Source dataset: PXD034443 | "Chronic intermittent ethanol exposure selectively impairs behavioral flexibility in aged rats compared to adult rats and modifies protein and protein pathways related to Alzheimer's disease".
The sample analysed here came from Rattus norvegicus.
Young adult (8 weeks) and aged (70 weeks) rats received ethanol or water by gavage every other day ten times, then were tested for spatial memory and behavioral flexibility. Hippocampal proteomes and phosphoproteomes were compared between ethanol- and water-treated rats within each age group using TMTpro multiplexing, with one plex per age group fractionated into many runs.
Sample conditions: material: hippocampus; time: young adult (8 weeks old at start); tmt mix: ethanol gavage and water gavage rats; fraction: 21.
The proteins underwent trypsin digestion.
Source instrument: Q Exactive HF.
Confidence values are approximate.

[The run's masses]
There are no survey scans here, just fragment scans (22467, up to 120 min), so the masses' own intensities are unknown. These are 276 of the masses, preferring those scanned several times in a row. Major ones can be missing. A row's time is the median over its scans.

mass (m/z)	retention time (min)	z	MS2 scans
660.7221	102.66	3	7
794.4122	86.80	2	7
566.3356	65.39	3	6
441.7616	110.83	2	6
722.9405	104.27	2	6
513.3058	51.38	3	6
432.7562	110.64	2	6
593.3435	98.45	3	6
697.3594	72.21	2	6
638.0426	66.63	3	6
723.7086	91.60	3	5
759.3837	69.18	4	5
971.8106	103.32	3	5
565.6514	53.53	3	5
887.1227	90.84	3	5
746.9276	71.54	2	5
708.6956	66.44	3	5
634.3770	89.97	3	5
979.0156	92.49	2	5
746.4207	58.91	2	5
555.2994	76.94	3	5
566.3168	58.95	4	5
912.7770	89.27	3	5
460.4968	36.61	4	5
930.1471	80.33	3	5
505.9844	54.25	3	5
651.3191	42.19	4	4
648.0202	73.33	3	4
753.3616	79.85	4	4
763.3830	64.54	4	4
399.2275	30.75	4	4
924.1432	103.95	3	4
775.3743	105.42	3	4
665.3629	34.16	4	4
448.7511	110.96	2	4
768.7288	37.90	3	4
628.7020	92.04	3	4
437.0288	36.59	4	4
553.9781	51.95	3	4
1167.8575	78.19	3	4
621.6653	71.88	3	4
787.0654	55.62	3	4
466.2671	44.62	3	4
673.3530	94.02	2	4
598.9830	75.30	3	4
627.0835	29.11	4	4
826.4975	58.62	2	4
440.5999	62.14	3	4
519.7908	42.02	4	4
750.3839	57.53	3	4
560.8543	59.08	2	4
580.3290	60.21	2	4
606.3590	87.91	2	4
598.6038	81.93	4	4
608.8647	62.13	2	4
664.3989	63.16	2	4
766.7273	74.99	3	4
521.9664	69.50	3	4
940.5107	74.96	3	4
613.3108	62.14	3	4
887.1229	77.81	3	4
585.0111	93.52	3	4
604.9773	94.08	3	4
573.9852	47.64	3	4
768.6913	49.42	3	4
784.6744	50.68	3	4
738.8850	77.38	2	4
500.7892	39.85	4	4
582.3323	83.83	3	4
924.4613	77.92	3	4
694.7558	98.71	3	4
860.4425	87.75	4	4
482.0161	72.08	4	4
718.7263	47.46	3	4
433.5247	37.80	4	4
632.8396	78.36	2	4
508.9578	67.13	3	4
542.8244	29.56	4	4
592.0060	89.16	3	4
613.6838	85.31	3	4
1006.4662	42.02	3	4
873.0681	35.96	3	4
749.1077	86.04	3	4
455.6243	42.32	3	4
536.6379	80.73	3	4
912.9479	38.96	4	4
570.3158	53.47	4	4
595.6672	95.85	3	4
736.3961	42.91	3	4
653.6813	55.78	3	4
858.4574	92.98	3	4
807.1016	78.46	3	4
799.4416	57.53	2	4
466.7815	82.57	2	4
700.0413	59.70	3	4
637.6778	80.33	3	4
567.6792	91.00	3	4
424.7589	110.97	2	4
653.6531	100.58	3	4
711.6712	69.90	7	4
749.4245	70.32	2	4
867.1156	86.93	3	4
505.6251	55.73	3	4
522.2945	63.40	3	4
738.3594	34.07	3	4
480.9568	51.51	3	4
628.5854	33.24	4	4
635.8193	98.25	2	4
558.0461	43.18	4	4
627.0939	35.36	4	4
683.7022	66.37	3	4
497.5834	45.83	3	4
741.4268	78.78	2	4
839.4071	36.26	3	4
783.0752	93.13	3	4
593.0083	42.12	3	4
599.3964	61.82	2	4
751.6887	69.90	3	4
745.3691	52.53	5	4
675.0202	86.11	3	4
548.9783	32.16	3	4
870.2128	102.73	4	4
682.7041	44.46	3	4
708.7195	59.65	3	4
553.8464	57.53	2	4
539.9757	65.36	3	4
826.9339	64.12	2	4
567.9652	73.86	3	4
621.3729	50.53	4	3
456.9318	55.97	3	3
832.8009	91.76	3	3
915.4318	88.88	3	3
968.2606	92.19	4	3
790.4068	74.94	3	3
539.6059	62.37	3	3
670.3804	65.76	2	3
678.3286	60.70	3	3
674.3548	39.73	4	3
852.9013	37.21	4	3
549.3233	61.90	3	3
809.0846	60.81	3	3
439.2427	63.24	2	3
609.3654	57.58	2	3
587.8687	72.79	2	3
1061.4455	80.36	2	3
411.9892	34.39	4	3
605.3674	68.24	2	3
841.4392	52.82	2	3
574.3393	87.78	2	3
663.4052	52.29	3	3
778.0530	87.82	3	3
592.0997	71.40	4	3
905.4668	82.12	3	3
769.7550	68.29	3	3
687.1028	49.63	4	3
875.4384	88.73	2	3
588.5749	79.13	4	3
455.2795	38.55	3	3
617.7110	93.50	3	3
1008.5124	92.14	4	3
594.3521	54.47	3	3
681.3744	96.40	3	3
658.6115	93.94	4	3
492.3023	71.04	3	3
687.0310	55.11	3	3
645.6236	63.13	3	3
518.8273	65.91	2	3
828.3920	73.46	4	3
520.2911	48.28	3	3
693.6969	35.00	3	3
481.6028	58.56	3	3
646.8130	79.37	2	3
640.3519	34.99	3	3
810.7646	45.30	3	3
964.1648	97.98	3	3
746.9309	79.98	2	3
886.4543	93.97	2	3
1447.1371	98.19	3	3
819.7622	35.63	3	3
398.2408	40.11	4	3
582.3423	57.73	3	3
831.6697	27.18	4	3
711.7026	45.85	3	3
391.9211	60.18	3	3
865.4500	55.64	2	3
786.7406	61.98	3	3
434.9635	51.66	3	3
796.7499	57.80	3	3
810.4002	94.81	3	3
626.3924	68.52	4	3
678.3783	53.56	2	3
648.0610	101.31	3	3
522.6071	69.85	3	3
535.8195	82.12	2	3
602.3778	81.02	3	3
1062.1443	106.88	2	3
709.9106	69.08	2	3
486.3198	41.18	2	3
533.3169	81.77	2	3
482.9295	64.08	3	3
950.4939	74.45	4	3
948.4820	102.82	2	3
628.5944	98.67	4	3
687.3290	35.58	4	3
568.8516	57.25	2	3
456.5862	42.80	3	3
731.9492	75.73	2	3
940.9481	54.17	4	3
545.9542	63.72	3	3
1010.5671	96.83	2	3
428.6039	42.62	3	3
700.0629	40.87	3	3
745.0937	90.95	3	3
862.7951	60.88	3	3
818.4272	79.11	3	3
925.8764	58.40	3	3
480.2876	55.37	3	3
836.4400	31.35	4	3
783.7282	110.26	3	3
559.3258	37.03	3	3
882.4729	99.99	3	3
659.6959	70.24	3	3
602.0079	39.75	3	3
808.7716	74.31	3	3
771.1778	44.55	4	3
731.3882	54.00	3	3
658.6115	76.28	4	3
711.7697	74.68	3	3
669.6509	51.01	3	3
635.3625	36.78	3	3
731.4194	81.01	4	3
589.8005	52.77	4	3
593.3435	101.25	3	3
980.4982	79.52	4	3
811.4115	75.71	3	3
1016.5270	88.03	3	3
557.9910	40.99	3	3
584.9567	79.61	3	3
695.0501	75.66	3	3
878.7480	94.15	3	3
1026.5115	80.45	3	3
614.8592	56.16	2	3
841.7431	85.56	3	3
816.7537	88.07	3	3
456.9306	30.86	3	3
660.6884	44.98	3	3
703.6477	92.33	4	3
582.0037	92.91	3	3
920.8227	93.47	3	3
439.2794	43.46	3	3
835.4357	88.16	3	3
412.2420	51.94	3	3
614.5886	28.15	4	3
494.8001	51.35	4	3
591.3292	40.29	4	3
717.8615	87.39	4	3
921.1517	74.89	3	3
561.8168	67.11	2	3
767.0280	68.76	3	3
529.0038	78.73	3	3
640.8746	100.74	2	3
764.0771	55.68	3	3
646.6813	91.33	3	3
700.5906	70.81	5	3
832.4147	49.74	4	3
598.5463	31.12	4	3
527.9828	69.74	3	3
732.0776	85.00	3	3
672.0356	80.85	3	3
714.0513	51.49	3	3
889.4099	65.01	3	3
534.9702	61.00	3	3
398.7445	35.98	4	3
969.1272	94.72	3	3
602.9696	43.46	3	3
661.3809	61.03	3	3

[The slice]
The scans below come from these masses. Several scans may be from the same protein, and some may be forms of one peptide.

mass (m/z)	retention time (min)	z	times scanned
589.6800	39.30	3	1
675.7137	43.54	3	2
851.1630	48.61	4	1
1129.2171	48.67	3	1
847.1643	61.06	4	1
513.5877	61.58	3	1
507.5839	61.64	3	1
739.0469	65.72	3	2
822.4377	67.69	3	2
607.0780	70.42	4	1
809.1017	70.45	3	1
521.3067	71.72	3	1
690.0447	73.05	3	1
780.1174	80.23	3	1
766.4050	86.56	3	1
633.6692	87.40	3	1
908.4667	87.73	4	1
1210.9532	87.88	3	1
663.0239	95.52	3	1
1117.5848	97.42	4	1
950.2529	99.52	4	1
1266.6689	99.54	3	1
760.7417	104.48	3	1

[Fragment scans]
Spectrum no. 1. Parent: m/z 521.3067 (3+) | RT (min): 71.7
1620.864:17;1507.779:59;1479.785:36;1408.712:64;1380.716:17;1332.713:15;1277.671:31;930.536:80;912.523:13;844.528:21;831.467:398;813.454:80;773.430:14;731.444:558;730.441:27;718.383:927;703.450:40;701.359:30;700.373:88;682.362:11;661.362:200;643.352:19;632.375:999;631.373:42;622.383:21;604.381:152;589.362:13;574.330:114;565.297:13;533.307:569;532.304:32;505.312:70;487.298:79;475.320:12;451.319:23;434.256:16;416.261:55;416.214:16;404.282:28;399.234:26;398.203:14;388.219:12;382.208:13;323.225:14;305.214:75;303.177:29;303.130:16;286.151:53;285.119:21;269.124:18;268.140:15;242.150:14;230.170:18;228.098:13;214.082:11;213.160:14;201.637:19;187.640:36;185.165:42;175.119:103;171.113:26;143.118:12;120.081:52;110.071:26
Proposed peptides:
1. [+304.2071]-PMVVLGSSALQR, 99%
Source protein: NADH-ubiquinone oxidoreductase 75 kDa subunit, mitochondrial (Ndufs1, Q66HF1)
Assigned peaks: internal LG-CO = 143.118, internal LG = 171.113, y1 = 175.119, internal VL-CO = 185.165, internal VL = 213.160, internal LQ = 242.150, y2-NH3 = 286.151, internal GSSA = 303.130, y2 = 303.177, cleaved tag = 305.214, y3-NH3 = 399.234, y3 = 416.261, y4 = 487.298, a2 = 505.312, b2 = 533.307, y5 = 574.330, a3 = 604.381, b3 = 632.375, y6-H2O = 643.352, y6 = 661.362, y7-H2O = 700.373, y7-NH3 = 701.359, a4 = 703.450, y7 = 718.383, b4 = 731.444, y8-H2O = 813.454, y8 = 831.467, b5 = 844.528, y9-H2O = 912.523, y9 = 930.536

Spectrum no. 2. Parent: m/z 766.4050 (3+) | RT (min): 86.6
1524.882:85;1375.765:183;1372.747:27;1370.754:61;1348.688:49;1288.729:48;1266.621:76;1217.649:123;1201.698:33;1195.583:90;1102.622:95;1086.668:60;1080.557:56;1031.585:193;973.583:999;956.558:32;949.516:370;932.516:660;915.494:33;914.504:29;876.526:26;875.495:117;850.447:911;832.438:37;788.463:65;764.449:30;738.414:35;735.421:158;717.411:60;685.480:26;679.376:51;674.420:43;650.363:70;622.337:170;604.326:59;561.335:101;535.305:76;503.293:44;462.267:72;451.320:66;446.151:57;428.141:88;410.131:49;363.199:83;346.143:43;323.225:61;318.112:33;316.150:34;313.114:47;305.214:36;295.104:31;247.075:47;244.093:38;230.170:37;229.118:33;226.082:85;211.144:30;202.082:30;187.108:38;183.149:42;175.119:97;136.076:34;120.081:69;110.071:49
Proposed peptides:
1. [+304.2071]-TESIDVMDAVGSNIVVSTR, 99%
Source protein: NADH-ubiquinone oxidoreductase 75 kDa subunit, mitochondrial (Ndufs1, Q66HF1)
Assigned peaks: y1 = 175.119, internal VS = 187.108, internal SN = 202.082, internal ID = 229.118, internal MD = 247.075, cleaved tag = 305.214, internal SID = 316.150, internal MDA = 318.112, internal DVM = 346.143, y3 = 363.199, y4 = 462.267, b2 = 535.305, y5 = 561.335, b3-H2O = 604.326, b3 = 622.337, y6 = 674.420, b4-H2O = 717.411, b4 = 735.421, y7 = 788.463, b5-H2O = 832.438, b5 = 850.447, y8 = 875.495, y9-H2O = 914.504, y9-NH3 = 915.494, y9 = 932.516, b6 = 949.516, y10 = 1031.585, b7 = 1080.557, y11 = 1102.622, b8 = 1195.583, y12 = 1217.649, b9 = 1266.621, y13 = 1348.688

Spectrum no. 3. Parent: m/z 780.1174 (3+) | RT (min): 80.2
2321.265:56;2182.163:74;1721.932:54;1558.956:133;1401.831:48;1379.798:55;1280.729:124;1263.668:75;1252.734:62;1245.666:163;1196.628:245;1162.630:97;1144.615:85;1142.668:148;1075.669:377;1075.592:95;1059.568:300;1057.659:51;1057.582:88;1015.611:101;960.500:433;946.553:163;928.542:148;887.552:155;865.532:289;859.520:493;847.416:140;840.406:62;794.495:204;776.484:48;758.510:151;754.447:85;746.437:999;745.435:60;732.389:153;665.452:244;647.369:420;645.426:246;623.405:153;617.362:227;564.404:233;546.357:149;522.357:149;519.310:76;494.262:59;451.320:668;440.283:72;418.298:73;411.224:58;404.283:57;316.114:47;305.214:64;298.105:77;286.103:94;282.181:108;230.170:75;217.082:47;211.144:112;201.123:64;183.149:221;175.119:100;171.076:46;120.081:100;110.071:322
Proposed peptides:
1. [+304.2071]-VDGAVISESTPIAETIK[+304.2071], 99%
Source protein: Lamina-associated polypeptide 2, isoform beta (Tmpo, Q62733)
Assigned peaks: internal PI-CO = 183.149, internal IS = 201.123, internal PI = 211.144, internal SE = 217.082, internal PIA = 282.181, cleaved tag = 305.214, b1 = 404.283, internal PIAE = 411.224, y1 = 451.320, b2 = 519.310, y2 = 564.404, b4 = 647.369, y3 = 665.452, b5 = 746.437, y4-H2O = 776.484, y4 = 794.495, b6 = 859.520, y5 = 865.532, b7-H2O = 928.542, b7 = 946.553, b8-H2O = 1057.582, y7-H2O = 1057.659, b8 = 1075.592, y7 = 1075.669, b9-H2O = 1144.615, b9 = 1162.630, b10-H2O = 1245.666, b10 = 1263.668

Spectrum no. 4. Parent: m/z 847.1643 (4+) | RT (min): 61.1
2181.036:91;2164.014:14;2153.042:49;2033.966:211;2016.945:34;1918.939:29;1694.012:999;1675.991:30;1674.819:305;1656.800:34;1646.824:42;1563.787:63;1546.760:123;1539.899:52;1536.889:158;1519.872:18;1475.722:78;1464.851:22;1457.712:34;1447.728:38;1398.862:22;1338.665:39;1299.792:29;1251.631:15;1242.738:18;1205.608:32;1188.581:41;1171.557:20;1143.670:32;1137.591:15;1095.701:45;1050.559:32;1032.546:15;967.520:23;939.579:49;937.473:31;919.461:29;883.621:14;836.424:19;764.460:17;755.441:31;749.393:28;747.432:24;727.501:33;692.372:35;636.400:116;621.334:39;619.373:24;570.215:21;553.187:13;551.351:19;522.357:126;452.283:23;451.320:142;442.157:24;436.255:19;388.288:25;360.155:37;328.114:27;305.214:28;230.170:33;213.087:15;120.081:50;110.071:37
Proposed peptides:
1. [+304.2071]-MGQAGSTISNSHAQPFDFPDDNQNAK[+304.2071], 99%
Source protein: Gap junction alpha-1 protein (Gja1, P08050)
Assigned peaks: imm(H) = 110.071, imm(F) = 120.081, internal PD = 213.087, cleaved tag = 305.214, internal PDD = 328.114, internal PFD = 360.155, b1 = 436.255, internal PDDN = 442.157, y1 = 451.320, y2 = 522.357, internal PDDNQ = 570.215, y3-NH3 = 619.373, b3 = 621.334, y3 = 636.400, b4 = 692.372, y4-NH3 = 747.432, b5 = 749.393, y4 = 764.460, b6 = 836.424, b7-H2O = 919.461, b7 = 937.473, b8-H2O = 1032.546, b8 = 1050.559, b9 = 1137.591, y8-NH3 = 1188.581, y8 = 1205.608, b10 = 1251.631, b11 = 1338.665, a12 = 1447.728, b12-H2O = 1457.712, b12 = 1475.722, b13 = 1546.760, a14 = 1646.824, b14-H2O = 1656.800, b14 = 1674.819, b16 = 1918.939, b17-NH3 = 2016.945, b17 = 2033.966, a18 = 2153.042, b18-NH3 = 2164.014, b18 = 2181.036

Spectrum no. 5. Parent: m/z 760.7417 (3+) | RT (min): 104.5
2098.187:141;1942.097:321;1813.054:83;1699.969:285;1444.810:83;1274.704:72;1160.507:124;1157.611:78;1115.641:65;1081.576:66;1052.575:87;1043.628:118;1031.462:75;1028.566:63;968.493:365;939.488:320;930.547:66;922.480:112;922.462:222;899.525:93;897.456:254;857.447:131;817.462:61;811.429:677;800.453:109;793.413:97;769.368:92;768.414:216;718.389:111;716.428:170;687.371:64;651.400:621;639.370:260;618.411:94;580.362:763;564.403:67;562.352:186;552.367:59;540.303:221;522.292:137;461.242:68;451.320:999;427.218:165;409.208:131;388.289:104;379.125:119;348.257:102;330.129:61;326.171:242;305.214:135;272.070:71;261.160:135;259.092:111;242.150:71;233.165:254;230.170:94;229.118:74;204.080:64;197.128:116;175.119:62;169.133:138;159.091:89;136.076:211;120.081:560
Proposed peptides:
1. IFPVETLVEEAIQC[+57.0215]AEK[+304.2071], 99%
Source protein: Enoyl-CoA hydratase, mitochondrial (Echs1, P14604)
Assigned peaks: imm(F) = 120.081, internal PV-CO = 169.133, internal PV = 197.128, internal VE = 229.118, a2 = 233.165, internal IQ = 242.150, internal EE = 259.092, b2 = 261.160, cleaved tag = 305.214, internal PVE = 326.171, internal EEA = 330.129, internal PVET = 427.218, y1 = 451.320, y5-H2O++ = 461.242, internal PVETL = 540.303, y2-H2O = 562.352, y2 = 580.362, internal PVETLV = 639.370, y3 = 651.400, b6 = 687.371, y4-H2O = 793.413, b7 = 800.453, y4 = 811.429, b8 = 899.525, y5-NH3 = 922.462, y5 = 939.488, b9 = 1028.566, y6 = 1052.575, b10 = 1157.611

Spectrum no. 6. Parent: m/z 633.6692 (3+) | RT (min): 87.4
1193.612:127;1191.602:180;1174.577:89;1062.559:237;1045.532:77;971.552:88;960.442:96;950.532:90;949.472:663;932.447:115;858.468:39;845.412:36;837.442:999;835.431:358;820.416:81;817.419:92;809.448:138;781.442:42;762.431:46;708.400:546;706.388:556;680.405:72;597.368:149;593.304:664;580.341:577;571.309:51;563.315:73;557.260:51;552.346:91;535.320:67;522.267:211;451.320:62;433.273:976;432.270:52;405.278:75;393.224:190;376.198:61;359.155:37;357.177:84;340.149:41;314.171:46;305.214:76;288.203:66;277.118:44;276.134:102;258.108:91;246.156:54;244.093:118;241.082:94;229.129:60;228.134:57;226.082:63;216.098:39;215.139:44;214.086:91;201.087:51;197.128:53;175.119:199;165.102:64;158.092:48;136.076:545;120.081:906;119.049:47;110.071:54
Proposed peptides:
1. [+304.2071]-QFQELNELAEFAR, 99%
Source protein: Calcium release-activated calcium channel protein 1 (Orai1, Q5M848)
Assigned peaks: imm(F) = 120.081, y1-NH3 = 158.092, y1 = 175.119, internal AE = 201.087, internal NE-CO = 216.098, internal NE-H2O = 226.082, internal LN = 228.134, y2-NH3 = 229.129, internal NE = 244.093, y2 = 246.156, internal QE = 258.108, internal FQ = 276.134, internal EF = 277.118, cleaved tag = 305.214, internal ELA = 314.171, internal ELN = 357.177, y3-NH3 = 376.198, y3 = 393.224, a1 = 405.278, b1 = 433.273, y4 = 522.267, a2 = 552.346, b2-NH3 = 563.315, b2 = 580.341, y5 = 593.304, a3 = 680.405, y6 = 706.388, b3 = 708.400, a4 = 809.448, y7-H2O = 817.419, b4-NH3 = 820.416, y7 = 835.431, b4 = 837.442, y8-NH3 = 932.447, y8 = 949.472, b5 = 950.532, y9-NH3 = 1045.532, y9 = 1062.559, y10-NH3 = 1174.577, y10 = 1191.602, b7 = 1193.612

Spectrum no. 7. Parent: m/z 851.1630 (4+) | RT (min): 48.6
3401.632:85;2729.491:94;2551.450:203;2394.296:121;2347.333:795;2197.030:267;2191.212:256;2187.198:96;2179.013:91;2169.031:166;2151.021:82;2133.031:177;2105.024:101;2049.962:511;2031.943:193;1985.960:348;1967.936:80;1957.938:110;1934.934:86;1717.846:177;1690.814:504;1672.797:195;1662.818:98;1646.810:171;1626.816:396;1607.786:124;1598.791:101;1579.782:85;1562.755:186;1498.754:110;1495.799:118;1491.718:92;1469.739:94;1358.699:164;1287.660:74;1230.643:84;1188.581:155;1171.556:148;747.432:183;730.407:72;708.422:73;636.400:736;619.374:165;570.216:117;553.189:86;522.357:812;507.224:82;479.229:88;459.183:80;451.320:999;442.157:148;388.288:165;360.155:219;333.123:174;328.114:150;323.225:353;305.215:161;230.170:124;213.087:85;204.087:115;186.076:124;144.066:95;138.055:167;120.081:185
Compared with scan 4, this peptide measures about 15.99 Da heavier. Shared peaks include that scan's y1, y2 and y3. Moved by the same mass: that scan's b12 to 1491.718, b13 to 1562.755, b14 to 1690.814, b16 to 1934.934, b17 to 2049.962.
Proposed peptides:
1. [+304.2071]-M[+15.9949]GQAGSTISNSHAQPFDFPDDNQNAK[+304.2071], 90%
Source protein: Gap junction alpha-1 protein (Gja1, P08050)
Assigned peaks: imm(F) = 120.081, internal PD = 213.087, cleaved tag = 305.215, internal PDD = 328.114, internal PFD = 360.155, internal PDDN = 442.157, y1 = 451.320, internal PFDF = 507.224, y2 = 522.357, internal PDDNQ = 570.216, y3-NH3 = 619.374, y3 = 636.400, y4-NH3 = 747.432, y8-NH3 = 1188.581, b12 = 1491.718, b13-CH4SO = 1498.754, b13 = 1562.755, b14-CH4SO = 1626.816, a14 = 1662.818, b14-H2O = 1672.797, b14 = 1690.814, b16 = 1934.934, b17-CH4SO = 1985.960, b17-H2O = 2031.943, b17 = 2049.962, b18-CH4SO = 2133.031, a18 = 2169.031, b18-H2O = 2179.013, b18 = 2197.030, parent = 3401.632

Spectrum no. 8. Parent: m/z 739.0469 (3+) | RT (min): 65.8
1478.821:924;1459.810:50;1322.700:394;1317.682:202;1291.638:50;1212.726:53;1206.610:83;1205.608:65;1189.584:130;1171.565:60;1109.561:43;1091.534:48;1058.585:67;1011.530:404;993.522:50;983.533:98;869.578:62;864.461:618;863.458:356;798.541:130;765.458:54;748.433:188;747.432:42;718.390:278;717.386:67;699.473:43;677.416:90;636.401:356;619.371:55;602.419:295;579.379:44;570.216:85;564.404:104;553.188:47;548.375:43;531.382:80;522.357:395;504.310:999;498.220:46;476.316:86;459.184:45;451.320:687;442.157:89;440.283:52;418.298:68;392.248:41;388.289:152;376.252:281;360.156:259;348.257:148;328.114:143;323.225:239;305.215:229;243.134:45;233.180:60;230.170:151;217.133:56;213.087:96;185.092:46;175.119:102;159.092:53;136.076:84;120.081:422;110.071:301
Relative to scan 4, this peptide measures about 1170.51 Da lighter. Recurring here: scan 4's y1, y2, y3 and y8. Shifted by that mass: scan 4's b13 to 376.252 (b1 here), b14 to 504.310 (b2 here), b16 to 748.433 (b4 here), b17 to 863.458 (b5 here).
Proposed peptides:
1. [+304.2071]-AQPFDFPDDNQNAK[+304.2071], 99%
Source protein: Gap junction alpha-1 protein (Gja1, P08050)
Assigned peaks: imm(F) = 120.081, cleaved tag = 305.215, internal PDD = 328.114, a1 = 348.257, internal PFD = 360.156, b1 = 376.252, internal PDDN = 442.157, y1 = 451.320, a2 = 476.316, b2 = 504.310, y2 = 522.357, internal PDDNQ = 570.216, y3-NH3 = 619.371, y3 = 636.401, y4-NH3 = 747.432, b4 = 748.433, b5 = 863.458, y6 = 993.522, y7-NH3 = 1091.534, y8 = 1205.608, y8 iso1 = 1206.610

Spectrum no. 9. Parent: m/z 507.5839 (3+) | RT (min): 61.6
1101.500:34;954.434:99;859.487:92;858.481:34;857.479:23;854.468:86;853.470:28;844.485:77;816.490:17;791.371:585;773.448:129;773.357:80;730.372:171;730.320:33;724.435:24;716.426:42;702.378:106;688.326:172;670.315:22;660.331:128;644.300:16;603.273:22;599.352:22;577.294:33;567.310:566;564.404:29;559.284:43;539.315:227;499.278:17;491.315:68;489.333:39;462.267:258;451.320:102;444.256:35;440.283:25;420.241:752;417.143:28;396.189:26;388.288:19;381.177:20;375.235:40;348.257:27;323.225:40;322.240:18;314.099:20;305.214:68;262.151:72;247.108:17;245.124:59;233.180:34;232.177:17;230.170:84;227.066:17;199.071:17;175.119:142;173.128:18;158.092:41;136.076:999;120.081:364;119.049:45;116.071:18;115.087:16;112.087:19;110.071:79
Proposed peptides:
1. [+304.2071]-DFYMT[-18.0106]DSISR, 80%
2. [+304.2071]-DFYMTD[-18.0106]SISR, 10%
These differ only in where the modification sits.
Source protein: NADH-ubiquinone oxidoreductase 75 kDa subunit, mitochondrial (Ndufs1, Q66HF1)
Assigned peaks (first sequence): imm(R-NH3) = 112.087, imm(F) = 120.081, imm(Y) = 136.076, y1-NH3 = 158.092, y1 = 175.119, internal T[-18.0106]D = 199.071, y2-NH3 = 245.124, y2 = 262.151, cleaved tag = 305.214, y3 = 375.235, y7++ = 396.189, internal MT[-18.0106]DS = 417.143, b1 = 420.241, y4-H2O = 444.256, y4 = 462.267, a2 = 539.315, y5-H2O = 559.284, b2 = 567.310, y5 = 577.294, y6 = 660.331, a3 = 702.378, b3 = 730.372, y7-H2O = 773.357, y7 = 791.371, y8 = 954.434, y9 = 1101.500

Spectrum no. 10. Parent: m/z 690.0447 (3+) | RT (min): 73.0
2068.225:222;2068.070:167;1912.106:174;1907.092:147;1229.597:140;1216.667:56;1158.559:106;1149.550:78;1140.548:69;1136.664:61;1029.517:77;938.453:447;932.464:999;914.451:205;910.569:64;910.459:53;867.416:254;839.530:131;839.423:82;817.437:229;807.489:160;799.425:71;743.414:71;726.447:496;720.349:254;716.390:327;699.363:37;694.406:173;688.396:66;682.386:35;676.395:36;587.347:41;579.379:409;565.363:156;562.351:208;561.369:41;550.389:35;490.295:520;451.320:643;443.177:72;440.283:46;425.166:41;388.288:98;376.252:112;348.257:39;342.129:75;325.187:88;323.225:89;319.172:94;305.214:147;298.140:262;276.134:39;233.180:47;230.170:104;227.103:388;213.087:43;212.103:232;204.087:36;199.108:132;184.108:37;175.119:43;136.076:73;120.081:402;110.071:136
Proposed peptides:
1. [+304.2071]-ANPETDPEALFQK[+304.2071], 99%
Source protein: SAGA-associated factor 29 (Sgf29, P0C606)
Assigned peaks: imm(F) = 120.081, internal NP-CO = 184.108, internal PE-CO = 199.108, internal NP = 212.103, internal DP = 213.087, internal PE = 227.103, internal FQ = 276.134, internal PEA = 298.140, cleaved tag = 305.214, internal DPE = 342.129, a1 = 348.257, b1 = 376.252, internal PETD = 443.177, y1 = 451.320, b2 = 490.295, y2-H2O = 561.369, y2-NH3 = 562.351, y2 = 579.379, b3 = 587.347, a4 = 688.396, b4-NH3 = 699.363, b4 = 716.390, y3 = 726.447, b5-H2O = 799.425, b5 = 817.437, y4 = 839.530, y5 = 910.569, b6-H2O = 914.451, b6 = 932.464, b7 = 1029.517, y7 = 1136.664, b8-H2O = 1140.548, b8 = 1158.559, b9 = 1229.597

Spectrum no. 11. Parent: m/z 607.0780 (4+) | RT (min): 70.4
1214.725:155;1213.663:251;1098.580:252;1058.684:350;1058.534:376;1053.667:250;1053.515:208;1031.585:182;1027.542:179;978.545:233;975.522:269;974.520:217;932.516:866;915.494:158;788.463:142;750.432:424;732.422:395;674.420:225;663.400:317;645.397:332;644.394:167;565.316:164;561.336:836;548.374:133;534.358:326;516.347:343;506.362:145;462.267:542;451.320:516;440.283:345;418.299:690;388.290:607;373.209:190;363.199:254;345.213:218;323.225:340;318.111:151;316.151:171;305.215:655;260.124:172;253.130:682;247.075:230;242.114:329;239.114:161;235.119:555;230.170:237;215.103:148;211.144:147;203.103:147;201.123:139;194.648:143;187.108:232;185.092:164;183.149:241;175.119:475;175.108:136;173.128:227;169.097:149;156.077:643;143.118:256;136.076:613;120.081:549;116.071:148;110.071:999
Compared with scan 2, the neutral mass is about 128.09 Da heavier. Shared peaks include scan 2's y1, y3, y4, y5, y6, y7, y9 and y10. Shifted by that mass: that scan's b2 to 663.400 (b3 here), b3 to 750.432 (b4 here), b5 to 978.545 (b6 here).
Proposed peptides:
1. K[+304.2071]TESIDVMDAVGSNIVVSTR, 99%
Source protein: NADH-ubiquinone oxidoreductase 75 kDa subunit, mitochondrial (Ndufs1, Q66HF1)
Assigned peaks: y1 = 175.119, cleaved tag = 305.215, internal SID = 316.151, internal MDA = 318.111, y3 = 363.199, y4 = 462.267, a2 = 506.362, b2-H2O = 516.347, b2 = 534.358, y5 = 561.336, b3 = 663.400, y6 = 674.420, b4-H2O = 732.422, b4 = 750.432, y7 = 788.463, y9-NH3 = 915.494, y9 = 932.516, b6 = 978.545, y10 = 1031.585

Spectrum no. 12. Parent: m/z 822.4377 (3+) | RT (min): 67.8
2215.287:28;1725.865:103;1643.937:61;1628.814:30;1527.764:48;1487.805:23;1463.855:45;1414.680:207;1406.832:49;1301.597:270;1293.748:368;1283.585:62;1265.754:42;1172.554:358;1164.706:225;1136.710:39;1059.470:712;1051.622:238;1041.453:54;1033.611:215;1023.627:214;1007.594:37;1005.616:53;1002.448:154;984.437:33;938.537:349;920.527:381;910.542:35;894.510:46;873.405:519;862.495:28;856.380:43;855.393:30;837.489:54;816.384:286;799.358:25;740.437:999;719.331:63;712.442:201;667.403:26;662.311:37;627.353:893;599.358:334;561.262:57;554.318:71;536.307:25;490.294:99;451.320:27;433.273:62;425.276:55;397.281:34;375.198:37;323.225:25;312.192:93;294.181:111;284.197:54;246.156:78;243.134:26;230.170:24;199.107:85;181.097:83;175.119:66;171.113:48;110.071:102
Proposed peptides:
1. [+304.2071]-QGHLPTILELGEGPGTGEEAR, 99%
Source protein: Leucine rich repeat containing 75A (Lrrc75a, A0ABK0MAP6)
Assigned peaks: imm(H) = 110.071, internal LG = 171.113, y1 = 175.119, internal PT-H2O = 181.097, internal PT = 199.107, internal LE = 243.134, y2 = 246.156, internal LPT-H2O = 294.181, internal LPT = 312.192, y3 = 375.198, internal LPTI = 425.276, b1 = 433.273, b2 = 490.294, internal PTILE = 554.318, y5 = 561.262, a3 = 599.358, b3 = 627.353, y6 = 662.311, internal PTILEL = 667.403, a4 = 712.442, y7 = 719.331, b4 = 740.437, y8-NH3 = 799.358, y8 = 816.384, b5 = 837.489, y9-H2O = 855.393, y9-NH3 = 856.380, y9 = 873.405, a6 = 910.542, b6-H2O = 920.527, b6 = 938.537, y10-H2O = 984.437, y10 = 1002.448, a7 = 1023.627, b7-H2O = 1033.611, y11-H2O = 1041.453, b7 = 1051.622, y11 = 1059.470, a8 = 1136.710, b8 = 1164.706, y12 = 1172.554, a9 = 1265.754, y13-H2O = 1283.585, b9 = 1293.748, y13 = 1301.597, b10 = 1406.832, y14 = 1414.680, b11 = 1463.855, y15 = 1527.764, y16 = 1628.814, y17 = 1725.865

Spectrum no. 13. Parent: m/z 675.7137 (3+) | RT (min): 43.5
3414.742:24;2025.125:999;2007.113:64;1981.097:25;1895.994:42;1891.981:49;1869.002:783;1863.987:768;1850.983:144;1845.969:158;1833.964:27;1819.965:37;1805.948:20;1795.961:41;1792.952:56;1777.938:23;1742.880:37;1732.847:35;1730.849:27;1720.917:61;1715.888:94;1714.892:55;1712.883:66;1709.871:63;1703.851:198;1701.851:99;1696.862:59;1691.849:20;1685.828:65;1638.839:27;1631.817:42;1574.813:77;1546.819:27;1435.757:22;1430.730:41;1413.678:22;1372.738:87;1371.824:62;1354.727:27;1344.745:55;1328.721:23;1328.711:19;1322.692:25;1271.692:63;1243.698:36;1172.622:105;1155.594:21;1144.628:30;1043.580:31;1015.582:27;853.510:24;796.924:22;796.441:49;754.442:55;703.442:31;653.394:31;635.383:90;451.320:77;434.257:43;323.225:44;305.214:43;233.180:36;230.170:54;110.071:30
Proposed peptides:
1. [+304.2071]-ELRPNEEVTW[+15.9949]K[+304.2071], 40%
Source protein: NADH dehydrogenase [ubiquinone] 1 beta subcomplex subunit 1 (Ndufb1, P0DN35), if the peptide is right
Assigned peaks: cleaved tag = 305.214, b1 = 434.257, y1 = 451.320, y2-H2O = 635.383, y2 = 653.394, b3 = 703.442, y3 = 754.442, y10++ = 796.441, y4 = 853.510, a6 = 1015.582, b6 = 1043.580, a7 = 1144.628, b7-NH3 = 1155.594, b7 = 1172.622, a8 = 1243.698, b8 = 1271.692, y8 = 1322.692, a9 = 1344.745, b9-H2O = 1354.727, b9 = 1372.738, a10 = 1546.819, b10 = 1574.813, parent = 2025.125

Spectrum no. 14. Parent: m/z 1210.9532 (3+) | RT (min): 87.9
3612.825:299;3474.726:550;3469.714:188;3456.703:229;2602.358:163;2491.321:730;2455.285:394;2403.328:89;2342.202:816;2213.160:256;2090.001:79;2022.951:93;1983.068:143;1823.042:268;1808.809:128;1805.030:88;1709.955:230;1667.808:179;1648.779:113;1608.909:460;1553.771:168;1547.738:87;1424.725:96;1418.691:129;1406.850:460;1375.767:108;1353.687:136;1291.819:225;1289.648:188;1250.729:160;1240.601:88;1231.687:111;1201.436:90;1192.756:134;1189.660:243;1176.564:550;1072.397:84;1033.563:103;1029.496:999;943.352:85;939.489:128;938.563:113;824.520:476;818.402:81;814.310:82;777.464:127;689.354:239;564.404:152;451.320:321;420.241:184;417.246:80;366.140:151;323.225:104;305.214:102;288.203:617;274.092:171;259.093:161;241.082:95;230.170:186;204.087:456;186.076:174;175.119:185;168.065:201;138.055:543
Proposed peptides:
1. [+304.2071]-DLLNK[+304.2071]VDSDTLC[+57.0215]TEEIFPNEGAGTDLR, 99%
Source protein: NADH-ubiquinone oxidoreductase 75 kDa subunit, mitochondrial (Ndufs1, Q66HF1)
Assigned peaks: y1 = 175.119, internal EE-H2O = 241.082, internal EE = 259.093, y2 = 288.203, cleaved tag = 305.214, b1 = 420.241, y7 = 689.354, y8 = 818.402, y10 = 1029.496, b13-H2O++ = 1033.563, y11 = 1176.564, b5 = 1192.756, y12 = 1289.648, b6 = 1291.819, b7 = 1406.850, y13 = 1418.691, y14 = 1547.738, b9 = 1608.909, y15 = 1648.779, b10 = 1709.955, b11-H2O = 1805.030, y16 = 1808.809, b11 = 1823.042, b12 = 1983.068, y18 = 2022.951, b14 = 2213.160, b15 = 2342.202, b16 = 2455.285, b17 = 2602.358

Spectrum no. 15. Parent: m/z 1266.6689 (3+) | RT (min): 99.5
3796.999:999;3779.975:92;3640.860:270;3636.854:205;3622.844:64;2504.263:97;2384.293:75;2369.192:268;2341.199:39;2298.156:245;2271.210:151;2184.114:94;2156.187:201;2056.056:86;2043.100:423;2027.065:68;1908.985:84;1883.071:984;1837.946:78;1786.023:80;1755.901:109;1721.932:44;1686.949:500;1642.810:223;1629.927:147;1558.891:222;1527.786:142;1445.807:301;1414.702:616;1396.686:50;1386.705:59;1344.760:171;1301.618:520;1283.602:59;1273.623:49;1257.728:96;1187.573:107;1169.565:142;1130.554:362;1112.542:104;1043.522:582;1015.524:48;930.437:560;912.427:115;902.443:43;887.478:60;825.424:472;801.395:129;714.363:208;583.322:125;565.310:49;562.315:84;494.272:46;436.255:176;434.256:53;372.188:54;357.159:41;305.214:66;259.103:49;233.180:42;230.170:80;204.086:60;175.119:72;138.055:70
Proposed peptides:
1. [+304.2071]-MFMSELSGNIIDIC[+57.0215]PVGALTSK[+304.2071]PYAFTAR, 99%
Source protein: NADH-ubiquinone oxidoreductase 75 kDa subunit, mitochondrial (Ndufs1, Q66HF1)
Assigned peaks: y1 = 175.119, internal SGN = 259.103, cleaved tag = 305.214, internal C[+57.0215]PV = 357.159, internal LSGN = 372.188, b1 = 436.255, y4 = 494.272, y5 = 565.310, b2 = 583.322, b3 = 714.363, b4 = 801.395, y7 = 825.424, a5 = 902.443, b5-H2O = 912.427, b5 = 930.437, a6 = 1015.524, b6 = 1043.522, b7-H2O = 1112.542, b7 = 1130.554, b8-H2O = 1169.565, b8 = 1187.573, y8 = 1257.728, a9 = 1273.623, b9-H2O = 1283.602, b9 = 1301.618, y9 = 1344.760, a10 = 1386.705, b10-H2O = 1396.686, b10 = 1414.702, y10 = 1445.807, b11 = 1527.786, y11 = 1558.891, y12 = 1629.927, b12 = 1642.810, y13 = 1686.949, b13 = 1755.901, y14 = 1786.023, y15 = 1883.071, y16 = 2043.100, y17 = 2156.187, y18 = 2271.210, y19 = 2384.293

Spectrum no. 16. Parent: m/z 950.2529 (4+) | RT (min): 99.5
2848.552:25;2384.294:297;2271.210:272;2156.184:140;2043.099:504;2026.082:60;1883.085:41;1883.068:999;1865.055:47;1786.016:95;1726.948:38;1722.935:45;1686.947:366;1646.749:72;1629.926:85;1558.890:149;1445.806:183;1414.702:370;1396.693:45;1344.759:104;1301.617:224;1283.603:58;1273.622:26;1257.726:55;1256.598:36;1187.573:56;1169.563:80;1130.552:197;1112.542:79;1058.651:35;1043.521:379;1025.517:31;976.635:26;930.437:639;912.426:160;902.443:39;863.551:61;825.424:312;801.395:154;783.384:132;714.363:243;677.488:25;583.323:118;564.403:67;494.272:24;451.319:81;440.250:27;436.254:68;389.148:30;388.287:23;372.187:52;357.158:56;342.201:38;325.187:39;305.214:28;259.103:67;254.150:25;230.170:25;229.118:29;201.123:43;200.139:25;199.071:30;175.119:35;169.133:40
Same neutral mass as scan 15, at another charge and at about the same time. The peaks in common include that scan's y12, y13, y14, y15, y16, y17, y18 and y19.
Proposed peptides:
1. [+304.2071]-MFMSELSGNIIDIC[+57.0215]PVGALTSK[+304.2071]PYAFTAR, 99%
Source protein: NADH-ubiquinone oxidoreductase 75 kDa subunit, mitochondrial (Ndufs1, Q66HF1)
Assigned peaks: y1 = 175.119, internal LS = 201.123, internal ID = 229.118, internal PVG = 254.150, internal SGN = 259.103, cleaved tag = 305.214, internal PVGA = 325.187, internal IID = 342.201, internal C[+57.0215]PV = 357.158, internal LSGN = 372.187, internal DIC[+57.0215] = 389.148, b1 = 436.254, y4 = 494.272, b2 = 583.323, b3 = 714.363, b4-H2O = 783.384, b4 = 801.395, y7 = 825.424, a5 = 902.443, b5-H2O = 912.426, b5 = 930.437, b6-H2O = 1025.517, b6 = 1043.521, b7-H2O = 1112.542, b7 = 1130.552, b8-H2O = 1169.563, b8 = 1187.573, y8 = 1257.726, a9 = 1273.622, b9-H2O = 1283.603, b9 = 1301.617, y9 = 1344.759, b10-H2O = 1396.693, b10 = 1414.702, y10 = 1445.806, y11 = 1558.890, y12 = 1629.926, y13 = 1686.947, y14 = 1786.016, y15-H2O = 1865.055, y15 = 1883.068, y16-NH3 = 2026.082, y16 = 2043.099, y17 = 2156.184, y18 = 2271.210, y19 = 2384.294

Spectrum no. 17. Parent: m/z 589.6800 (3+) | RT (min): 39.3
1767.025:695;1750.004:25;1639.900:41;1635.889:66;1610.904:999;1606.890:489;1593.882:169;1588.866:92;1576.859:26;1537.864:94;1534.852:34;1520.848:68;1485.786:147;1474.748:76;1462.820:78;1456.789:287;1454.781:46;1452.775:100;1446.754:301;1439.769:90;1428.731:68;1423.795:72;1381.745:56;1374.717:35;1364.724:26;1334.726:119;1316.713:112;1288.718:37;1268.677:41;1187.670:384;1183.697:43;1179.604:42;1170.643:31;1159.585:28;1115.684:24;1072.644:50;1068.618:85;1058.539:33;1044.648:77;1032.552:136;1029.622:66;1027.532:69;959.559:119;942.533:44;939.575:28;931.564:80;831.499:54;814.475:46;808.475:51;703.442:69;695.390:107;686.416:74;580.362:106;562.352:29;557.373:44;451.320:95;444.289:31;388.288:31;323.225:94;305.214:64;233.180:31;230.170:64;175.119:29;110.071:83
Proposed peptides:
1. [+304.2071]-RLEQQLDEK[+304.2071], 99%
Source protein: Janus kinase and microtubule interacting protein 3 (Jakmip3, A0ABK0KYR5)
Assigned peaks: cleaved tag = 305.214, y1 = 451.320, b2-NH3 = 557.373, y2-H2O = 562.352, y2 = 580.362, b3-NH3 = 686.416, y3 = 695.390, b3 = 703.442, y4 = 808.475, b4-NH3 = 814.475, b4 = 831.499, a5 = 931.564, b5-NH3 = 942.533, b5 = 959.559, a6 = 1044.648, b6 = 1072.644, b7-NH3 = 1170.643, b7 = 1187.670, y8-H2O = 1288.718, b8 = 1316.713, parent = 1767.025

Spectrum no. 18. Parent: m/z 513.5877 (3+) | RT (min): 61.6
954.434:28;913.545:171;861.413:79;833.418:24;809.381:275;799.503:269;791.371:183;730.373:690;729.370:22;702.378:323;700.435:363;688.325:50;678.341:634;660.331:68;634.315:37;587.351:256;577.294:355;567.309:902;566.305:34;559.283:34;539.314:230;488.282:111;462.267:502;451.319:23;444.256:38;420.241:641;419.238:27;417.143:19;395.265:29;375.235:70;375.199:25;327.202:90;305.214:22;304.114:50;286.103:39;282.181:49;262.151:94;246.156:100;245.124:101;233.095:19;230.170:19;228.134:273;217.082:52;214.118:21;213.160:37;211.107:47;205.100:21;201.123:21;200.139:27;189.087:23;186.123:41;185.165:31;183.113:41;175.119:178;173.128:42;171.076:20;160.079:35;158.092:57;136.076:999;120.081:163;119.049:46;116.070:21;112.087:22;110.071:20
Proposed peptides:
1. [+304.2071]-DFYMTDSISR, 99%
Source protein: NADH-ubiquinone oxidoreductase 75 kDa subunit, mitochondrial (Ndufs1, Q66HF1)
Assigned peaks: imm(R-NH3) = 112.087, imm(F) = 120.081, imm(Y) = 136.076, y1-NH3 = 158.092, internal SI-CO = 173.128, y1 = 175.119, internal SI-H2O = 183.113, internal TD-CO = 189.087, internal SI = 201.123, internal MT-CO = 205.100, internal TD = 217.082, internal MT = 233.095, y2-NH3 = 245.124, y2 = 262.151, internal TDS-H2O = 286.103, internal TDS = 304.114, cleaved tag = 305.214, y3 = 375.235, b1 = 420.241, y4-H2O = 444.256, y4 = 462.267, a2 = 539.314, y5-H2O = 559.283, b2 = 567.309, y5 = 577.294, y6-H2O = 660.331, y6 = 678.341, a3 = 702.378, b3 = 730.373, y7-H2O = 791.371, y7 = 809.381, a4 = 833.418, b4 = 861.413, y8-H2O = 954.434

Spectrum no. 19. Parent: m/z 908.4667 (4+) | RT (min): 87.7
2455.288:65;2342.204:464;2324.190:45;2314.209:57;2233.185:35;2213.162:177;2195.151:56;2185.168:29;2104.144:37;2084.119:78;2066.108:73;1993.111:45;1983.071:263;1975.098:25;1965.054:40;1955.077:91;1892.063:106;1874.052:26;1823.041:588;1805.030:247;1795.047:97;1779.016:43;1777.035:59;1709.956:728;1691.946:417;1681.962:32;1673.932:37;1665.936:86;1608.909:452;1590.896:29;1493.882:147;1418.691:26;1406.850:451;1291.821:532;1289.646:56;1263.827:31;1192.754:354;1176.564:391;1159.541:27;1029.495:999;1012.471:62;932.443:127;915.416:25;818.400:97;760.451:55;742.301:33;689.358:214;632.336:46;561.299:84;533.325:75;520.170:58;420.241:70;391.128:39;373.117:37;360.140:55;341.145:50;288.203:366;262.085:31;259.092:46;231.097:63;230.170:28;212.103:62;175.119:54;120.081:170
The same neutral mass as scan 14, in a different charge state and at about the same time. Recurring here: scan 14's y1, y2, y7, y8, y10, y11, y12 and y13.
Proposed peptides:
1. [+304.2071]-DLLNK[+304.2071]VDSDTLC[+57.0215]TEEIFPNEGAGTDLR, 99%
Source protein: NADH-ubiquinone oxidoreductase 75 kDa subunit, mitochondrial (Ndufs1, Q66HF1)
Assigned peaks: imm(F) = 120.081, y1 = 175.119, internal PN = 212.103, internal TE = 231.097, internal EE = 259.092, internal C[+57.0215]T = 262.085, y2 = 288.203, internal PNE = 341.145, internal TEE = 360.140, internal C[+57.0215]TE-H2O = 373.117, internal C[+57.0215]TE = 391.128, b1 = 420.241, internal C[+57.0215]TEE = 520.170, b2 = 533.325, y5 = 561.299, y6 = 632.336, y7 = 689.358, b4 = 760.451, y8 = 818.400, y9-NH3 = 915.416, y9 = 932.443, y10-NH3 = 1012.471, y10 = 1029.495, y11-NH3 = 1159.541, y11 = 1176.564, b5 = 1192.754, a6 = 1263.827, y12 = 1289.646, b6 = 1291.821, b7 = 1406.850, y13 = 1418.691, b8 = 1493.882, b9-H2O = 1590.896, b9 = 1608.909, a10 = 1681.962, b10-H2O = 1691.946, b10 = 1709.956, a11 = 1795.047, b11-H2O = 1805.030, b11 = 1823.041, a12 = 1955.077, b12-H2O = 1965.054, b12 = 1983.071, b13-H2O = 2066.108, b13 = 2084.119, a14 = 2185.168, b14-H2O = 2195.151, b14 = 2213.162, a15 = 2314.209, b15-H2O = 2324.190, b15 = 2342.204, b16 = 2455.288

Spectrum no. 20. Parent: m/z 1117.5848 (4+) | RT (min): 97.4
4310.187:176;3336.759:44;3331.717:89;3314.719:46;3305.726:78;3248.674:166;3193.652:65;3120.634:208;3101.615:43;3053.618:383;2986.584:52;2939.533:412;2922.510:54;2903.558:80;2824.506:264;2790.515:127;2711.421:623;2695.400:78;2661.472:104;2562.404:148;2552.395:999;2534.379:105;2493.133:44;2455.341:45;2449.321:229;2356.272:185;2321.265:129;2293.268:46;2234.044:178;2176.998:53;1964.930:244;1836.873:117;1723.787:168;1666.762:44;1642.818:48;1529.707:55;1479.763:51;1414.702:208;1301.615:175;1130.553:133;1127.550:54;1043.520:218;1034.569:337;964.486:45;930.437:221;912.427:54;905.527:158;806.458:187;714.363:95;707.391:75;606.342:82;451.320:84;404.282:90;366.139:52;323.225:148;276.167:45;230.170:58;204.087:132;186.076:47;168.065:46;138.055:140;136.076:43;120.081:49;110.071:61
Relative to scan 15, this peptide measures about 669.33 Da heavier. The peaks in common include scan 15's b3, b5, b6, b7, b9, b10 and b12. Shifted by that mass: scan 15's y13 to 2356.272 (y18 here), y14 to 2455.341 (y19 here), y15 to 2552.395 (y20 here), y19 to 3053.618 (y24 here).
Proposed peptides:
1. [+304.2071]-MFMSELSGNIIDIC[+57.0215]PVGALTSK[+304.2071]PYAFTARPWETR, 90%
Source protein: NADH-ubiquinone oxidoreductase 75 kDa subunit, mitochondrial (Ndufs1, Q66HF1)
Assigned peaks: imm(F) = 120.081, imm(Y) = 136.076, y2 = 276.167, b3 = 714.363, b5-H2O = 912.427, b5 = 930.437, b6 = 1043.520, b7 = 1130.553, b9 = 1301.615, b10 = 1414.702, b12 = 1642.818, y18 = 2356.272, y19 = 2455.341, y20-H2O = 2534.379, y20 = 2552.395, y21-NH3 = 2695.400, y23-H2O = 2922.510, y24 = 3053.618

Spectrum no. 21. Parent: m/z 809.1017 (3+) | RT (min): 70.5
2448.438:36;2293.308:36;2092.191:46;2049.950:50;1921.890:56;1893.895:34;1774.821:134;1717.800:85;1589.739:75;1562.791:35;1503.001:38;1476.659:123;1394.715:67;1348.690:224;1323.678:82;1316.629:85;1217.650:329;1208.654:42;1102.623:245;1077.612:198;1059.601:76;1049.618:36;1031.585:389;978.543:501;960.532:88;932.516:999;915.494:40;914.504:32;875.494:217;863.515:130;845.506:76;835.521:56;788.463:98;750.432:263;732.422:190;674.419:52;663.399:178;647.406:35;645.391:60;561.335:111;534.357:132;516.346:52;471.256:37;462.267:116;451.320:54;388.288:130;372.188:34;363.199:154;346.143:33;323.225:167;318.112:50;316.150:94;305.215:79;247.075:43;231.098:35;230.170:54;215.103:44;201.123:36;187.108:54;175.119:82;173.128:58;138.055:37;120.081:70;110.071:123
The same neutral mass as scan 11, in a different charge state and at about the same time. The peaks in common include scan 11's y1, y3, y4, y5, y6, y7, y9 and y10.
Proposed peptides:
1. K[+304.2071]TESIDVMDAVGSNIVVSTR, 99%
Source protein: NADH-ubiquinone oxidoreductase 75 kDa subunit, mitochondrial (Ndufs1, Q66HF1)
Assigned peaks: internal SI-CO = 173.128, y1 = 175.119, internal VS = 187.108, internal SI = 201.123, internal DV = 215.103, internal TE = 231.098, internal MD = 247.075, cleaved tag = 305.215, internal SID = 316.150, internal MDA = 318.112, internal DVM = 346.143, y3 = 363.199, internal GSNI = 372.188, y4 = 462.267, b2-H2O = 516.346, b2 = 534.357, y5 = 561.335, b3-H2O = 645.391, b3 = 663.399, y6 = 674.419, b4-H2O = 732.422, b4 = 750.432, y7 = 788.463, a5 = 835.521, b5-H2O = 845.506, b5 = 863.515, y8 = 875.494, y9-H2O = 914.504, y9-NH3 = 915.494, y9 = 932.516, b6-H2O = 960.532, b6 = 978.543, y10 = 1031.585, a7 = 1049.618, b7-H2O = 1059.601, b7 = 1077.612, y11 = 1102.623, b8 = 1208.654, y12 = 1217.650, b9 = 1323.678, y13 = 1348.690, b10 = 1394.715, y15 = 1562.791

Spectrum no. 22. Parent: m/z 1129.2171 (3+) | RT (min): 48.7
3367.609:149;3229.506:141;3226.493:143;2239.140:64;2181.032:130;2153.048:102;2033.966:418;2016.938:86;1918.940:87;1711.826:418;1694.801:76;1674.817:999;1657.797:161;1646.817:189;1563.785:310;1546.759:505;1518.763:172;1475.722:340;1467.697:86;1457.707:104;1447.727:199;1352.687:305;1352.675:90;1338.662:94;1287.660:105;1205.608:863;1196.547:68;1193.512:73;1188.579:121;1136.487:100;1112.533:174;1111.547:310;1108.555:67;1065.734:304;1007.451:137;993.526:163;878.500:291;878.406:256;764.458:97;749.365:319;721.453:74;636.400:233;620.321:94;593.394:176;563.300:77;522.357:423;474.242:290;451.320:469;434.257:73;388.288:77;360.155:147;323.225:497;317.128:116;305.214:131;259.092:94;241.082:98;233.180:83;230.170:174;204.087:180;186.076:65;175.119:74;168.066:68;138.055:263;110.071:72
Same neutral mass as scan 4, in a different charge state, but 12 min earlier. The peaks in common include that scan's b16, b17, b18, y1, y2, y3, y4 and y8.
Proposed peptides:
1. [+304.2071]-MGQAGSTISNSHAQPFDFPDDNQNAK[+304.2071], 99%
Source protein: Gap junction alpha-1 protein (Gja1, P08050)
Assigned peaks: imm(H) = 110.071, cleaved tag = 305.214, internal PFD = 360.155, y1 = 451.320, y2 = 522.357, y3 = 636.400, y4 = 764.458, y5 = 878.500, y6 = 993.526, y7 = 1108.555, y8-NH3 = 1188.579, y8 = 1205.608, b11 = 1338.662, y9 = 1352.675, a12 = 1447.727, b12-H2O = 1457.707, y10 = 1467.697, b12 = 1475.722, a13 = 1518.763, b13 = 1546.759, a14 = 1646.817, b14-NH3 = 1657.797, b14 = 1674.817, y12-NH3 = 1694.801, y12 = 1711.826, b16 = 1918.940, b17-NH3 = 2016.938, b17 = 2033.966, a18 = 2153.048, b18 = 2181.032

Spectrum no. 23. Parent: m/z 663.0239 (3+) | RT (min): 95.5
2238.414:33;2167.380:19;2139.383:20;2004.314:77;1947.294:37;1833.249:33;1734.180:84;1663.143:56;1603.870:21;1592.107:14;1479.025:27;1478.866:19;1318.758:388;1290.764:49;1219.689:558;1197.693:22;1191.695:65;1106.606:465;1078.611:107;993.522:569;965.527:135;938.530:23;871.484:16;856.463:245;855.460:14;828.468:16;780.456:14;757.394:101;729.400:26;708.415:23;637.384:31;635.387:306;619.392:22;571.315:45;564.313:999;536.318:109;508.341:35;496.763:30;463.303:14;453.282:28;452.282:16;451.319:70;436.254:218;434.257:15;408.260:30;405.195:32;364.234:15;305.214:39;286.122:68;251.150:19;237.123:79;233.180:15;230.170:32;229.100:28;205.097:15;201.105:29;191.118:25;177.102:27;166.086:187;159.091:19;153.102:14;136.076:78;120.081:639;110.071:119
Proposed peptides:
1. [+304.2071]-EHWVHILVPMGFAF, 99%
Source protein: NADH dehydrogenase [ubiquinone] 1 beta subcomplex subunit 1 (Ndufb1, P0DN35)
Assigned peaks: imm(H) = 110.071, imm(F) = 120.081, imm(W) = 159.091, y1 = 166.086, internal GF-CO = 177.102, internal PM-CO = 201.105, internal GF = 205.097, internal PM = 229.100, y2 = 237.123, internal HI = 251.150, internal PMG = 286.122, cleaved tag = 305.214, internal HIL = 364.234, b1 = 434.257, internal VHIL = 463.303, b2 = 571.315, b9++ = 708.415, a3 = 729.400, b3 = 757.394, a4 = 828.468, b4 = 856.463, a5 = 965.527, b5 = 993.522, a6 = 1078.611, b6 = 1106.606, a7 = 1191.695, b7 = 1219.689, a8 = 1290.764, b8 = 1318.758, b11 = 1603.870

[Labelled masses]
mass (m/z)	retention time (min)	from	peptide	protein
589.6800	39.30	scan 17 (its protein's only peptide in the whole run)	[+304.2071]-RLEQQLDEK[+304.2071]	Jakmip3 (rests on one peptide)
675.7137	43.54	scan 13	[+304.2071]-ELRPNEEVTW[+15.9949]K[+304.2071] (only a guess)	Ndufb1, if the peptide is right
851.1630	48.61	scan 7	[+304.2071]-M[+15.9949]GQAGSTISNSHAQPFDFPDDNQNAK[+304.2071]	Gja1
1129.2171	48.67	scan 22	[+304.2071]-MGQAGSTISNSHAQPFDFPDDNQNAK[+304.2071]	Gja1
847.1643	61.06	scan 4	[+304.2071]-MGQAGSTISNSHAQPFDFPDDNQNAK[+304.2071]	Gja1
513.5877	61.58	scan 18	[+304.2071]-DFYMTDSISR	Ndufs1
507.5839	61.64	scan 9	[+304.2071]-DFYMT[-18.0106]DSISR (site uncertain)	Ndufs1
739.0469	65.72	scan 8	[+304.2071]-AQPFDFPDDNQNAK[+304.2071]	Gja1
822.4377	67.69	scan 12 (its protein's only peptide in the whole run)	[+304.2071]-QGHLPTILELGEGPGTGEEAR	Lrrc75a (rests on one peptide)
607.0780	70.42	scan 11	K[+304.2071]TESIDVMDAVGSNIVVSTR	Ndufs1
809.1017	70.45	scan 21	K[+304.2071]TESIDVMDAVGSNIVVSTR	Ndufs1
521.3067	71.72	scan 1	[+304.2071]-PMVVLGSSALQR	Ndufs1
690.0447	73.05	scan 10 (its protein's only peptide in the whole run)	[+304.2071]-ANPETDPEALFQK[+304.2071]	Sgf29 (rests on one peptide)
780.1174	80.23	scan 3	[+304.2071]-VDGAVISESTPIAETIK[+304.2071]	Tmpo
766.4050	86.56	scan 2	[+304.2071]-TESIDVMDAVGSNIVVSTR	Ndufs1
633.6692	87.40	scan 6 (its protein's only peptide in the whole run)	[+304.2071]-QFQELNELAEFAR	Orai1 (rests on one peptide)
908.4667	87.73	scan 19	[+304.2071]-DLLNK[+304.2071]VDSDTLC[+57.0215]TEEIFPNEGAGTDLR	Ndufs1
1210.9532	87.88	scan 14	[+304.2071]-DLLNK[+304.2071]VDSDTLC[+57.0215]TEEIFPNEGAGTDLR	Ndufs1
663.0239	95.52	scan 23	[+304.2071]-EHWVHILVPMGFAF	Ndufb1
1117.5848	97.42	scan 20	[+304.2071]-MFMSELSGNIIDIC[+57.0215]PVGALTSK[+304.2071]PYAFTARPWETR	Ndufs1
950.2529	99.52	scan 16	[+304.2071]-MFMSELSGNIIDIC[+57.0215]PVGALTSK[+304.2071]PYAFTAR	Ndufs1
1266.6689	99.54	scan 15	[+304.2071]-MFMSELSGNIIDIC[+57.0215]PVGALTSK[+304.2071]PYAFTAR	Ndufs1
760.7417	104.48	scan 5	IFPVETLVEEAIQC[+57.0215]AEK[+304.2071]	Echs1

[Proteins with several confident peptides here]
- Scans 1, 2, 9, 11, 14, 15, 16, 18, 19, 20 and 21: 7 peptides of NADH-ubiquinone oxidoreductase 75 kDa subunit, mitochondrial (Ndufs1, Q66HF1). These scans cover residues 213-266, 356-382, 472-483 and 693-702 of its 727 residues.
- Scans 4, 7, 8 and 22: 2 peptides of Gap junction alpha-1 protein (Gja1, P08050). These scans cover residues 320-345 of its 382 residues.